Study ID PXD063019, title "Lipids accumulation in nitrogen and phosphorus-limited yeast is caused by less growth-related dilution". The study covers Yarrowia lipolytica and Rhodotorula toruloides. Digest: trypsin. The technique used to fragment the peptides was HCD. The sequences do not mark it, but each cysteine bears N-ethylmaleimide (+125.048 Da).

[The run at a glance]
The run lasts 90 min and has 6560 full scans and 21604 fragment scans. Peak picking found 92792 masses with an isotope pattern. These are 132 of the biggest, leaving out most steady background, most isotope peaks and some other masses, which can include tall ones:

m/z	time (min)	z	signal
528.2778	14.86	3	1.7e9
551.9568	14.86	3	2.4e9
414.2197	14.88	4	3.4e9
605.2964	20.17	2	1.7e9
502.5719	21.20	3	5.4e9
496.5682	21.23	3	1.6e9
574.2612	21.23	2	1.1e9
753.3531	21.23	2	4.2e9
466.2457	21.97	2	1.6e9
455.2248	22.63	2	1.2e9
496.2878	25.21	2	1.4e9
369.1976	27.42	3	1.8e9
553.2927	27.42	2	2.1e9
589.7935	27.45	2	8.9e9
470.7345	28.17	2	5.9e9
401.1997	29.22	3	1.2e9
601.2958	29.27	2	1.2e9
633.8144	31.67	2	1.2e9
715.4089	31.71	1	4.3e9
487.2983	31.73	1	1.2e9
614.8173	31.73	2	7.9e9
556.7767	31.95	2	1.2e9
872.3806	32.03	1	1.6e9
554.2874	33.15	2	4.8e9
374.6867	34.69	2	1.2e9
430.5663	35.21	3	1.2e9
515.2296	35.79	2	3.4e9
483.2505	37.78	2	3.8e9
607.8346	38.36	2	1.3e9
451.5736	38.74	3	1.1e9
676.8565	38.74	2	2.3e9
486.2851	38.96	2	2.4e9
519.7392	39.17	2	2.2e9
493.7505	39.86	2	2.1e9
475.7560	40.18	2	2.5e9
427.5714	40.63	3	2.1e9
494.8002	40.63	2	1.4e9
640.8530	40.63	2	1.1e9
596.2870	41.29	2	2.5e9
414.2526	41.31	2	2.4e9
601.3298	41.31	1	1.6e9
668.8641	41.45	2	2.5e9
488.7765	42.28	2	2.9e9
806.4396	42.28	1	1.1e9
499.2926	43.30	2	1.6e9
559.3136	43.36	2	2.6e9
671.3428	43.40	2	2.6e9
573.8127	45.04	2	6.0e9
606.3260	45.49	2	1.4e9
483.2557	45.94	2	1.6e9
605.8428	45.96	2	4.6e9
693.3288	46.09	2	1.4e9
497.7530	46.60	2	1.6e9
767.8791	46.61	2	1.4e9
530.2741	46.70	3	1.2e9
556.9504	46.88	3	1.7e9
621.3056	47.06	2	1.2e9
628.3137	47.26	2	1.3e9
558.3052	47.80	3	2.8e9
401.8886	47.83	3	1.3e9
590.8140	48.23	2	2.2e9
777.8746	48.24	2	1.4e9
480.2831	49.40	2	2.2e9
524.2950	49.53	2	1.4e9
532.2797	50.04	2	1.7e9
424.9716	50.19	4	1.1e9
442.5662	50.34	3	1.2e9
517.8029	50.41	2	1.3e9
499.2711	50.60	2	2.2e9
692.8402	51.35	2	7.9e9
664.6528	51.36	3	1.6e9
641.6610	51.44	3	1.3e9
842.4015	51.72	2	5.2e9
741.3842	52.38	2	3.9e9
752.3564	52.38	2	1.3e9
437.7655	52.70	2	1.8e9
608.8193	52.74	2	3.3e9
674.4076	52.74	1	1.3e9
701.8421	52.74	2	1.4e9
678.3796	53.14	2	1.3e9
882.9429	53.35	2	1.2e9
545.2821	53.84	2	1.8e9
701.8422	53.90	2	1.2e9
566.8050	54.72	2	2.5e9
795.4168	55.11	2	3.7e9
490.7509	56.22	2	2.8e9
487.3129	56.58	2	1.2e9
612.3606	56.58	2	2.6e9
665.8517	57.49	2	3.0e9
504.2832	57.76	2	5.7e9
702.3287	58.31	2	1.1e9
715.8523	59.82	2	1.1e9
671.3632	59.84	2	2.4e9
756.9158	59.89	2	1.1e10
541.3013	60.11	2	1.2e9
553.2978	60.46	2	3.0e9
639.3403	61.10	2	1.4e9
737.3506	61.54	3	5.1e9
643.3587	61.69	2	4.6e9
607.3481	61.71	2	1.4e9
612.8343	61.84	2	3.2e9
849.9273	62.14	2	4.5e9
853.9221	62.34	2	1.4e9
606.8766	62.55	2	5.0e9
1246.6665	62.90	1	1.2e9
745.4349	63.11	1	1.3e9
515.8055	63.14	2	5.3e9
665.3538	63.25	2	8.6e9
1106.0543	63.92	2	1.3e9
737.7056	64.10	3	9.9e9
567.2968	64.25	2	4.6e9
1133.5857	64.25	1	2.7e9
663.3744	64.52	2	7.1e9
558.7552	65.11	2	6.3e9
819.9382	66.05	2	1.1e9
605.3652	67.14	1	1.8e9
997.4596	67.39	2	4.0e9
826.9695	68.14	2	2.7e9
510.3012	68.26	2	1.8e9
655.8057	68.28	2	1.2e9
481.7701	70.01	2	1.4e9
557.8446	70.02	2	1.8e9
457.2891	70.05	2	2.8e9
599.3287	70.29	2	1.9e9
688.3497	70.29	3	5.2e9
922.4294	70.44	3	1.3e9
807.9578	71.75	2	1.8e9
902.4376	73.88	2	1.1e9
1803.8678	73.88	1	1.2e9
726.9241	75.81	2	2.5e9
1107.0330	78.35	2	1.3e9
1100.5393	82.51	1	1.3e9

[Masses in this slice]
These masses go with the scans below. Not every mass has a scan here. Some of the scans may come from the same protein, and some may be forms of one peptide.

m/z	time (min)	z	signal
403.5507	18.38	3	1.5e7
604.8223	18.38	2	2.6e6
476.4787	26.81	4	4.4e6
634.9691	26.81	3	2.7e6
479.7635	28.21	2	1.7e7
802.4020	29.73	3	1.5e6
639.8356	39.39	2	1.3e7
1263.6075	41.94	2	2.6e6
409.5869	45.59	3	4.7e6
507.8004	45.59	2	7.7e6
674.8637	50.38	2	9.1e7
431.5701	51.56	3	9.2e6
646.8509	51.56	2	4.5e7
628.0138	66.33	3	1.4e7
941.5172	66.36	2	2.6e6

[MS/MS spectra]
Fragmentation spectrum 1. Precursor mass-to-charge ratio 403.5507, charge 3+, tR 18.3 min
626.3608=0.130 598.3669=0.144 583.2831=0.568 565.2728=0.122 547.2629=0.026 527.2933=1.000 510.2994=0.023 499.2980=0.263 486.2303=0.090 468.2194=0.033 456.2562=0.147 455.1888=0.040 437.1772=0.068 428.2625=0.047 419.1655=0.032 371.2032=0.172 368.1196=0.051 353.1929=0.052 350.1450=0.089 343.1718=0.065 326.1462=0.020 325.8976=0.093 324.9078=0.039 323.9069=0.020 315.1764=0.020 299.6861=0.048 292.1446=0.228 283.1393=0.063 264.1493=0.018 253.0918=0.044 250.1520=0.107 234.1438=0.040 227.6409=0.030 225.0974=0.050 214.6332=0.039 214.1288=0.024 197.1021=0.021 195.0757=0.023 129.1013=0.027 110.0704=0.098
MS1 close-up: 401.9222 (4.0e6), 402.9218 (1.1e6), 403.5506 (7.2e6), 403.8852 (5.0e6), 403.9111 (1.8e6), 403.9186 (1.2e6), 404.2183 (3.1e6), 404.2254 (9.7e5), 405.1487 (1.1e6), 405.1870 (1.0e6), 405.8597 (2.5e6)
Possible identities:
#1 GRELAVPDHSK (0.99)
Assignments: imm H at 110.0704 | y1-H2O+ at 129.1013 | b2-NH3+ at 197.1021 | b2+ at 214.1288 | HS internal at 225.0974 | y2+ at 234.1438 | DH internal at 253.0918 | b5++ at 264.1493 | y5-H2O++ at 283.1393 | y5++ at 292.1446 | a3+ at 315.1764 | b3-NH3+ at 326.1462 | b3+ at 343.1718 | PDH internal at 350.1450 | y3-H2O+ at 353.1929 | y3+ at 371.2032 | a4+ at 428.2625 | PDHS internal at 437.1772 | b4+ at 456.2562 | y4-H2O+ at 468.2194 | y4+ at 486.2303 | a5+ at 499.2980 | b5+ at 527.2933 | y5-H2O+ at 565.2728 | y5+ at 583.2831 | a6+ at 598.3669 | b6+ at 626.3608

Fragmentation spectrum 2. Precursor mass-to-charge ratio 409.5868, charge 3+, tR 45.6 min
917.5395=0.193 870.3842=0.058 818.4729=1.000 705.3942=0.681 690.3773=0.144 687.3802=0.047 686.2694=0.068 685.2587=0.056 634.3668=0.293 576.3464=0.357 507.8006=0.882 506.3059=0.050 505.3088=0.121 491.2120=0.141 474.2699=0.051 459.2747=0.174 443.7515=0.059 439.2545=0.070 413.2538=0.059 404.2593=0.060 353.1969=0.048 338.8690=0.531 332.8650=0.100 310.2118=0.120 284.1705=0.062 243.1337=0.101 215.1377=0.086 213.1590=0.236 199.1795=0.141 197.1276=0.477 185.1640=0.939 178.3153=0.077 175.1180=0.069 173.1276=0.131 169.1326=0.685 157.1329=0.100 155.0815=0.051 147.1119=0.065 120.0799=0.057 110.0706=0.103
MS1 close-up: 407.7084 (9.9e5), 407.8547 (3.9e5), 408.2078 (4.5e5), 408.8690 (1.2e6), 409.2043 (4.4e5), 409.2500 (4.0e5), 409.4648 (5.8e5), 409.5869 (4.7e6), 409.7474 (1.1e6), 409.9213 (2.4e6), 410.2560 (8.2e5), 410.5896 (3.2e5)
Possible identities:
#1 LVPVLEATTRK (0.99)
Assignments: y1+ at 147.1119 | VP-CO internal at 169.1326 | a2+ at 185.1640 | VP internal at 197.1276 | b2+ at 213.1590 | LE-CO internal at 215.1377 | LE internal at 243.1337 | b3+ at 310.2118 | y9+++ at 338.8690 | y6++ at 353.1969 | y3+ at 404.2593 | PVLE internal at 439.2545 | y8++ at 459.2747 | y4+ at 505.3088 | y9++ at 507.8006 | y5+ at 576.3464 | y6-H2O+ at 687.3802 | y6+ at 705.3942 | y7+ at 818.4729 | y8+ at 917.5395

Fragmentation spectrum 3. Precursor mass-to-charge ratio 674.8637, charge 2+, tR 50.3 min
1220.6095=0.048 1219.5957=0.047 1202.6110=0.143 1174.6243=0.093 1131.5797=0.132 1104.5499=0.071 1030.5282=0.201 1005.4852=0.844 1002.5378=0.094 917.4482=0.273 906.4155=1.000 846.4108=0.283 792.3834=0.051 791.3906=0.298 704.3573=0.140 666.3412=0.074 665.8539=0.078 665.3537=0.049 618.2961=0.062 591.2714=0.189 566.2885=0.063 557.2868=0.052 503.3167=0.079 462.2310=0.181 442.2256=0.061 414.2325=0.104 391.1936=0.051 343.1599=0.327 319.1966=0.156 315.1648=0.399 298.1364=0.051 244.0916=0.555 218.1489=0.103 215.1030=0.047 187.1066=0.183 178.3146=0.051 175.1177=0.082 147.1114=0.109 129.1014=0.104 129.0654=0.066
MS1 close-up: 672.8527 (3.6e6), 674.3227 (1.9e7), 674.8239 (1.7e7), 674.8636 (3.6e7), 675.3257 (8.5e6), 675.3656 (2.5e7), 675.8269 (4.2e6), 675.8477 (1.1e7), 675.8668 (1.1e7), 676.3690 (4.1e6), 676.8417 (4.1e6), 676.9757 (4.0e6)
Possible identities:
#1 RGQFELDAITAK (0.90)
Assignments: y1-H2O+ at 129.1014 | y1+ at 147.1114 | y2+ at 218.1489 | y3+ at 319.1966 | y5+ at 503.3167 | b10-H2O++ at 557.2868 | b10++ at 566.2885 | b5+ at 618.2961 | prec-H2O++ at 665.8539 | b7+ at 846.4108 | b8+ at 917.4482 | a9+ at 1002.5378 | b9+ at 1030.5282 | b10+ at 1131.5797 | a11+ at 1174.6243 | b11+ at 1202.6110
Further peaks fit a co-eluting peptide: GADVVDSLEASER [z=2] - b2+ at 129.0654 | y1+ at 175.1177 | b3+ at 244.0916 | b4+ at 343.1599 | y3+ at 391.1936 | b5+ at 442.2256 | y4+ at 462.2310 | y5+ at 591.2714 | y6+ at 704.3573 | y7+ at 791.3906 | y8+ at 906.4155 | y9+ at 1005.4852 | y10+ at 1104.5499

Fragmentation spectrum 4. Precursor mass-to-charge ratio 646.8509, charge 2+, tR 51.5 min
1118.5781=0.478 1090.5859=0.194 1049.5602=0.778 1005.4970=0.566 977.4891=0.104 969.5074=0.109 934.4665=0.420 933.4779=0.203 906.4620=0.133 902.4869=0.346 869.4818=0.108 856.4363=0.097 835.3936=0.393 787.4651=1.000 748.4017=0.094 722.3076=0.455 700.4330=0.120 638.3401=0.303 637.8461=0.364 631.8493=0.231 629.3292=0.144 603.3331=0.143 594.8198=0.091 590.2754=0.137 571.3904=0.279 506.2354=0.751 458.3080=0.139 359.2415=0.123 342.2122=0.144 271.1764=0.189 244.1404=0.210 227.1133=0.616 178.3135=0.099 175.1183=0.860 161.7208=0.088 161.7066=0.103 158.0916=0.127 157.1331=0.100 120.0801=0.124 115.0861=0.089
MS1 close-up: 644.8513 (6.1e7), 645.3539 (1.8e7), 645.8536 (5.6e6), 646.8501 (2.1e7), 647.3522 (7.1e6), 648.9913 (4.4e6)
Possible identities:
#1 SRFDSEIVALR (0.99)
Assignments: imm F at 120.0801 | y1-NH3+ at 158.0916 | y1+ at 175.1183 | b2-NH3+ at 227.1133 | b2+ at 244.1404 | y2-NH3+ at 271.1764 | y3-NH3+ at 342.2122 | y3+ at 359.2415 | y4+ at 458.3080 | b4+ at 506.2354 | y5+ at 571.3904 | y10-NH3++ at 594.8198 | y10++ at 603.3331 | prec-H2O++ at 637.8461 | prec-NH3++ at 638.3401 | y6+ at 700.4330 | b6+ at 722.3076 | y7+ at 787.4651 | b7+ at 835.3936 | y8+ at 902.4869 | a8+ at 906.4620 | b8+ at 934.4665 | b9+ at 1005.4970 | y9+ at 1049.5602 | a10+ at 1090.5859 | b10+ at 1118.5781

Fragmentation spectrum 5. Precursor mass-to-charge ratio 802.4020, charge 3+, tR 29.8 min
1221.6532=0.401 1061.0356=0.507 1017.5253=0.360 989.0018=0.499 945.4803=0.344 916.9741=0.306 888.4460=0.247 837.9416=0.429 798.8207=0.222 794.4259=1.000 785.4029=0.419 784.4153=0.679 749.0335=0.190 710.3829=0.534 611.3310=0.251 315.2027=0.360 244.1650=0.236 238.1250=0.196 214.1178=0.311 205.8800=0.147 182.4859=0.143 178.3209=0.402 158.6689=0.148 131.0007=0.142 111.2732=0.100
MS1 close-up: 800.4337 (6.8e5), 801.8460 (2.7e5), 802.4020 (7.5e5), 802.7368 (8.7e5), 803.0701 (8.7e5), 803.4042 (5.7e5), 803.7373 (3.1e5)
Possible identities:
#1 AAAASGSGGTSPAPTPAAASPKPEEPK (0.90)
Assignments: b3+ at 214.1178 | y2+ at 244.1650 | y12++ at 611.3310 | y14++ at 710.3829 | y16-H2O++ at 785.4029 | y16++ at 794.4259 | y17++ at 837.9416 | y18++ at 888.4460 | y19++ at 916.9741 | y20++ at 945.4803 | y21++ at 989.0018 | y22++ at 1017.5253 | y23++ at 1061.0356 | y12+ at 1221.6532

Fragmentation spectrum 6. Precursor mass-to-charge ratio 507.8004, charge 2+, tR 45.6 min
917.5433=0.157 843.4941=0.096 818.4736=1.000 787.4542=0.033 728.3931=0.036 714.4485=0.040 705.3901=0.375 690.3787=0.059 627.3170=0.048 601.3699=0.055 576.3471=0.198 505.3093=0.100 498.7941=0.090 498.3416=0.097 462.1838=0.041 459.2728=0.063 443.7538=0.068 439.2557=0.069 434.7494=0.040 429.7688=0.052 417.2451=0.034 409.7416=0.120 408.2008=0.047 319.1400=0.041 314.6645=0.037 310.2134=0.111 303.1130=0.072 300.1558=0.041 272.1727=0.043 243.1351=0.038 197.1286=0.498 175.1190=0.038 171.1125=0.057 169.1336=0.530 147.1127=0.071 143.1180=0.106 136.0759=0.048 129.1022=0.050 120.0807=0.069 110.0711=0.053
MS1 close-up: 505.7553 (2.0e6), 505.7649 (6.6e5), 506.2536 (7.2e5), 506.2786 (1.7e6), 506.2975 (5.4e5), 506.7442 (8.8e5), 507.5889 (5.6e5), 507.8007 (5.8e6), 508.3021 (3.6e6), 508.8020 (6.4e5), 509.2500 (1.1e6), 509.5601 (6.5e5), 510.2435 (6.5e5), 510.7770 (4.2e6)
Relative to scan 2, the neutral mass is about 212.15 Da lighter. The two peak together, so the shorter may have broken off the longer in the ion source. Shared peaks include that scan's y1+, y4+, y5+, y6+, y7+, y8+ and y8++.
Possible identities:
#1 PVLEATTRK (0.99)
Assignments: y1-H2O+ at 129.1022 | y1+ at 147.1127 | a2+ at 169.1336 | b2+ at 197.1286 | LE internal at 243.1351 | b3+ at 310.2134 | y7++ at 409.7416 | b8++ at 434.7494 | b4+ at 439.2557 | y8++ at 459.2728 | prec-H2O++ at 498.7941 | y4+ at 505.3093 | y5+ at 576.3471 | y6+ at 705.3901 | y7+ at 818.4736 | y8+ at 917.5433

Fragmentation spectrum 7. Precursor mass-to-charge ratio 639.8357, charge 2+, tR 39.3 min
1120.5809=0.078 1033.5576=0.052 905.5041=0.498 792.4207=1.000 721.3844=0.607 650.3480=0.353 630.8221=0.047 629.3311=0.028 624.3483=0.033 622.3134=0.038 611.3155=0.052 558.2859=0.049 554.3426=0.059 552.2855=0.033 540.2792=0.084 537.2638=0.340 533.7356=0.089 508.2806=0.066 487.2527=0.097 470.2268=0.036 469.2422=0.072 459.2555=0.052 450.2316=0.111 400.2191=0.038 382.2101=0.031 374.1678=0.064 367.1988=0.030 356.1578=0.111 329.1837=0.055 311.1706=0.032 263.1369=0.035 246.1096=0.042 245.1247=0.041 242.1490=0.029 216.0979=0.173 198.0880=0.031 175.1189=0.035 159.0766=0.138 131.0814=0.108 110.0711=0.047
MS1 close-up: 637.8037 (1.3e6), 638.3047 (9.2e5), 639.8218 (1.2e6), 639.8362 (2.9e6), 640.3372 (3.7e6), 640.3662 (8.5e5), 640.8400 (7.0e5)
Possible identities:
#1 SASQLAALSSSTR (0.99)
Assignments: a2+ at 131.0814 | b2+ at 159.0766 | y1+ at 175.1189 | SQ-H2O internal at 198.0880 | SQ internal at 216.0979 | QL internal at 242.1490 | b3+ at 246.1096 | SQL-H2O internal at 311.1706 | SQL internal at 329.1837 | b4-H2O+ at 356.1578 | b4+ at 374.1678 | ASQL internal at 400.2191 | y4+ at 450.2316 | a5+ at 459.2555 | b5-H2O+ at 469.2422 | b5-NH3+ at 470.2268 | b5+ at 487.2527 | y10-H2O++ at 508.2806 | y5+ at 537.2638 | b6-H2O+ at 540.2792 | y11-NH3++ at 552.2855 | b6+ at 558.2859 | b7-H2O+ at 611.3155 | b7+ at 629.3311 | y6+ at 650.3480 | y7+ at 721.3844 | y8+ at 792.4207 | y9+ at 905.5041 | y10+ at 1033.5576

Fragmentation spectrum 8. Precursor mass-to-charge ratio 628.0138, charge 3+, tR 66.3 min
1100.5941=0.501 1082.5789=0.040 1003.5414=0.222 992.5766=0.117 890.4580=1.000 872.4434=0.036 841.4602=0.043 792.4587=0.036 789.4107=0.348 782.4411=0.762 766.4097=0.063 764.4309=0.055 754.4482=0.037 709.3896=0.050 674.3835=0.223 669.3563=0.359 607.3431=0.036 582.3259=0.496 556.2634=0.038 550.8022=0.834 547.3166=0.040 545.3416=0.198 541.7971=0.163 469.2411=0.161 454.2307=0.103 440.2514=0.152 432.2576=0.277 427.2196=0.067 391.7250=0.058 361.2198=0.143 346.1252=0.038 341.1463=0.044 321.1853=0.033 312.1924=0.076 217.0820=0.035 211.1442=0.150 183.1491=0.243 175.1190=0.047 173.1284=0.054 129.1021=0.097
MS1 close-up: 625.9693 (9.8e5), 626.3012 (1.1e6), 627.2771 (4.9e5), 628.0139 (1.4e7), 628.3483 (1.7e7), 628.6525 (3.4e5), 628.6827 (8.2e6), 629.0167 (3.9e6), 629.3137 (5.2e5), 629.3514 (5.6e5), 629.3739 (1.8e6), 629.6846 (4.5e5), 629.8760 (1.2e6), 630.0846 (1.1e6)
Possible identities:
#1 TVKPDGALPITDELASVR (0.99)
Assignments: a2+ at 173.1284 | y1+ at 175.1190 | LP-CO internal at 183.1491 | LP internal at 211.1442 | TD internal at 217.0820 | b3-NH3+ at 312.1924 | PDGA internal at 341.1463 | TDE internal at 346.1252 | y3+ at 361.2198 | b8++ at 391.7250 | PITD internal at 427.2196 | y4+ at 432.2576 | b9++ at 440.2514 | PDGAL internal at 454.2307 | y10-H2O++ at 541.7971 | y5+ at 545.3416 | b11++ at 547.3166 | y10++ at 550.8022 | PITDE internal at 556.2634 | y11++ at 607.3431 | b7+ at 669.3563 | y6+ at 674.3835 | a8+ at 754.4482 | b8-H2O+ at 764.4309 | b8+ at 782.4411 | y7+ at 789.4107 | y16++ at 841.4602 | y8-H2O+ at 872.4434 | y8+ at 890.4580 | b10+ at 992.5766 | y9+ at 1003.5414 | y10-H2O+ at 1082.5789 | y10+ at 1100.5941

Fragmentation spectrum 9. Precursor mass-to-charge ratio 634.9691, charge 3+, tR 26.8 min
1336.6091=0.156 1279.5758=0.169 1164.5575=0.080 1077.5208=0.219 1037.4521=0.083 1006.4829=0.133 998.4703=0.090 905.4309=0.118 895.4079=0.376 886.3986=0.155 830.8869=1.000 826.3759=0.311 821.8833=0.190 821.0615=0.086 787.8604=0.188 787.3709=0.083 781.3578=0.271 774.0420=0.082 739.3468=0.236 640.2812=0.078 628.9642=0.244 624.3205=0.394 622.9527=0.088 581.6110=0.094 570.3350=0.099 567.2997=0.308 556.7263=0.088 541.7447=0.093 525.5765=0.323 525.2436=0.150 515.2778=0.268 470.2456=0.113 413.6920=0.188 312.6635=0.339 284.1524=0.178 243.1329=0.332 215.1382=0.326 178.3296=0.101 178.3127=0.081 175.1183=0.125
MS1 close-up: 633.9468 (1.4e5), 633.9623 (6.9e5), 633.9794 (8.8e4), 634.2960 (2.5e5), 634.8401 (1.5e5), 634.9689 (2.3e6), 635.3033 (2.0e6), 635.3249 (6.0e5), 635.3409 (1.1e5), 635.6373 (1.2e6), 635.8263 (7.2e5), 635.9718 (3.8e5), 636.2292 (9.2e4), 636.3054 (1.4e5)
Possible identities:
#1 LEVYRDETASDGPSAHR (0.99)
Assignments: y1+ at 175.1183 | a2+ at 215.1382 | b2+ at 243.1329 | y5++ at 284.1524 | y6++ at 312.6635 | y8++ at 413.6920 | y4+ at 470.2456 | y5+ at 567.2997 | y6+ at 624.3205 | prec-H2O+++ at 628.9642 | y7+ at 739.3468 | y14++ at 781.3578 | y15-H2O++ at 821.8833 | y8+ at 826.3759 | y15++ at 830.8869 | y16-H2O++ at 886.3986 | y16++ at 895.4079 | b7+ at 905.4309 | y10+ at 998.4703 | b8+ at 1006.4829 | b9+ at 1077.5208 | b10+ at 1164.5575 | b11+ at 1279.5758 | b12+ at 1336.6091

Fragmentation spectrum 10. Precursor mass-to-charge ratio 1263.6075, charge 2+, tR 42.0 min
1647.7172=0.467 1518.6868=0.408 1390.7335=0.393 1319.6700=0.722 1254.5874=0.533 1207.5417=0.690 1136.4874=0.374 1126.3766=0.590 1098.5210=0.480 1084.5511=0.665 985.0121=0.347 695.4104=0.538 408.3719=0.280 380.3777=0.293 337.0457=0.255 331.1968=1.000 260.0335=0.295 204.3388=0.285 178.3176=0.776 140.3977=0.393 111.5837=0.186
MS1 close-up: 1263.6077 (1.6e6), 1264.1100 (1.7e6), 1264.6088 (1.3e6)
Possible identities:
#1 NEDAGAPAHTTAAPVDEPSPPAVPSK (0.90)
Assignments: y3+ at 331.1968 | y7+ at 695.4104 | y20++ at 985.0121 | y23++ at 1084.5511 | b23++ at 1098.5210 | b12+ at 1136.4874 | b13+ at 1207.5417 | prec-H2O++ at 1254.5874 | y13+ at 1319.6700 | y14+ at 1390.7335 | b16+ at 1518.6868 | b17+ at 1647.7172

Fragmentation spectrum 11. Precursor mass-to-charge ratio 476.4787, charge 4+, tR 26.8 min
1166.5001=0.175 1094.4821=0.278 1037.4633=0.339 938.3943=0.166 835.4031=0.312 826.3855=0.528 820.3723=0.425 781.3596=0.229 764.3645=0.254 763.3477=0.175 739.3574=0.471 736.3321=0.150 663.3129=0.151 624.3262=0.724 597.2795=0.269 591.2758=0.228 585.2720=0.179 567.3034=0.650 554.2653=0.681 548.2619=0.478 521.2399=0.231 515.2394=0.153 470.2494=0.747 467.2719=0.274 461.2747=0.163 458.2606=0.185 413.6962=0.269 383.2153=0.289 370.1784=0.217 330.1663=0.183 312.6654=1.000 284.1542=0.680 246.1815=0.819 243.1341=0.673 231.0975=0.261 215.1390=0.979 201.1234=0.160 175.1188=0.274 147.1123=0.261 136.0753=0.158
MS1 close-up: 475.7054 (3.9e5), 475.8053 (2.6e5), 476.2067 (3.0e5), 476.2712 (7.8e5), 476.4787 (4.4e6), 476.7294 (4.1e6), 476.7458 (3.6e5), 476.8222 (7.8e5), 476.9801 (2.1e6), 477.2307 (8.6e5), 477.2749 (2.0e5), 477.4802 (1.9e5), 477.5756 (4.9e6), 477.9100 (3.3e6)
The same neutral mass as scan 9, at another charge and at about the same time. The peaks in common include scan 9's y5+, y5++, y6+, y6++, y7+, y8+, y8++ and y14++.
Possible identities:
#1 LEVYRDETASDGPSAHR (0.99)
Assignments: imm Y at 136.0753 | y1+ at 175.1188 | a2+ at 215.1390 | ET internal at 231.0975 | b2+ at 243.1341 | y5++ at 284.1542 | y6++ at 312.6654 | y7++ at 370.1784 | y3+ at 383.2153 | y8++ at 413.6962 | y4+ at 470.2494 | y14+++ at 521.2399 | y15+++ at 554.2653 | y5+ at 567.3034 | y16+++ at 597.2795 | y6+ at 624.3262 | y7+ at 739.3574 | y14++ at 781.3596 | y8+ at 826.3855

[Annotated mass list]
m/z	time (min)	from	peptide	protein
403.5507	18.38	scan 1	GRELAVPDHSK	BY PROTMAP: gi|342319919|gb|EGU11864.1| Pre-mRNA-processing ATP-dependent RNA helicase PRP5 [Rhodotorula glutinis ATCC 204091] (A0A0K3CDE0)
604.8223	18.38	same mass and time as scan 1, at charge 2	GRELAVPDHSK	BY PROTMAP: gi|342319919|gb|EGU11864.1| Pre-mRNA-processing ATP-dependent RNA helicase PRP5 [Rhodotorula glutinis ATCC 204091] (A0A0K3CDE0)
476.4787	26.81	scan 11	LEVYRDETASDGPSAHR	BY PROTMAP: gi|472581879|gb|EMS19594.1| checkpoint serine/threonine-protein kinase [Rhodosporidium toruloides NP11] gi|647402867|emb|CDR49069.1| RHTO0S22e02476g1_1 [Rhodosporidium toruloides] (A0A0K3CMT0)
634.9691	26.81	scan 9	LEVYRDETASDGPSAHR	BY PROTMAP: gi|472581879|gb|EMS19594.1| checkpoint serine/threonine-protein kinase [Rhodosporidium toruloides NP11] gi|647402867|emb|CDR49069.1| RHTO0S22e02476g1_1 [Rhodosporidium toruloides] (A0A0K3CMT0)
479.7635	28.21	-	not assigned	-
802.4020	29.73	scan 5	AAAASGSGGTSPAPTPAAASPKPEEPK	BY PROTMAP: gi|342319919|gb|EGU11864.1| Pre-mRNA-processing ATP-dependent RNA helicase PRP5 [Rhodotorula glutinis ATCC 204091] (A0A0K3CDE0)
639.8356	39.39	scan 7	SASQLAALSSSTR	BY PROTMAP: gi|472581879|gb|EMS19594.1| checkpoint serine/threonine-protein kinase [Rhodosporidium toruloides NP11] gi|647402867|emb|CDR49069.1| RHTO0S22e02476g1_1 [Rhodosporidium toruloides] (A0A0K3CMT0)
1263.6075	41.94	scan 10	NEDAGAPAHTTAAPVDEPSPPAVPSK	BY PROTMAP: gi|647398622|emb|CDR42689.1| RHTO0S07e03004g1_1 [Rhodosporidium toruloides] (A0A0K3CGW3)
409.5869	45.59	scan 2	LVPVLEATTRK	BY PROTMAP: gi|472581879|gb|EMS19594.1| checkpoint serine/threonine-protein kinase [Rhodosporidium toruloides NP11] gi|647402867|emb|CDR49069.1| RHTO0S22e02476g1_1 [Rhodosporidium toruloides] (A0A0K3CMT0)
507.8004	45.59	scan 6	PVLEATTRK	BY PROTMAP: gi|472581879|gb|EMS19594.1| checkpoint serine/threonine-protein kinase [Rhodosporidium toruloides NP11] gi|647402867|emb|CDR49069.1| RHTO0S22e02476g1_1 [Rhodosporidium toruloides] (A0A0K3CMT0)
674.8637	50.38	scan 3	RGQFELDAITAK	BY PROTMAP: gi|647398622|emb|CDR42689.1| RHTO0S07e03004g1_1 [Rhodosporidium toruloides] (A0A0K3CGW3)
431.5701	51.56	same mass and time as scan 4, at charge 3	SRFDSEIVALR	BY PROTMAP: gi|647398622|emb|CDR42689.1| RHTO0S07e03004g1_1 [Rhodosporidium toruloides] (A0A0K3CGW3)
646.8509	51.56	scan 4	SRFDSEIVALR	BY PROTMAP: gi|647398622|emb|CDR42689.1| RHTO0S07e03004g1_1 [Rhodosporidium toruloides] (A0A0K3CGW3)
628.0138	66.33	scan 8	TVKPDGALPITDELASVR	BY PROTMAP: gi|472581879|gb|EMS19594.1| checkpoint serine/threonine-protein kinase [Rhodosporidium toruloides NP11] gi|647402867|emb|CDR49069.1| RHTO0S22e02476g1_1 [Rhodosporidium toruloides] (A0A0K3CMT0)
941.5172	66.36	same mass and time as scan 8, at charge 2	TVKPDGALPITDELASVR	BY PROTMAP: gi|472581879|gb|EMS19594.1| checkpoint serine/threonine-protein kinase [Rhodosporidium toruloides NP11] gi|647402867|emb|CDR49069.1| RHTO0S22e02476g1_1 [Rhodosporidium toruloides] (A0A0K3CMT0)

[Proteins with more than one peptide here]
- Scans 1 and 5: 2 peptides of BY PROTMAP: gi|342319919|gb|EGU11864.1| Pre-mRNA-processing ATP-dependent RNA helicase PRP5 [Rhodotorula glutinis ATCC 204091] (FGENESH: predicted gene_2.226, A0A0K3CDE0). These scans cover residues 242-268 and 517-527 of its 1534 residues.
- Scans 2, 6, 7, 8, 9 and 11: 5 peptides of BY PROTMAP: gi|472581879|gb|EMS19594.1| checkpoint serine/threonine-protein kinase [Rhodosporidium toruloides NP11] gi|647402867|emb|CDR49069.1| RHTO0S22e02476g1_1 [Rhodosporidium toruloides] (FGENESH: predicted gene_15.116, A0A0K3CMT0). These scans cover residues 38-50, 124-134, 330-346 and 1452-1469 of its 1501 residues.
- Scans 3, 4 and 10: 3 peptides of BY PROTMAP: gi|647398622|emb|CDR42689.1| RHTO0S07e03004g1_1 [Rhodosporidium toruloides] (FGENESH: predicted gene_7.68, A0A0K3CGW3). These scans cover residues 580-605, 784-794 and 827-838 of its 1214 residues.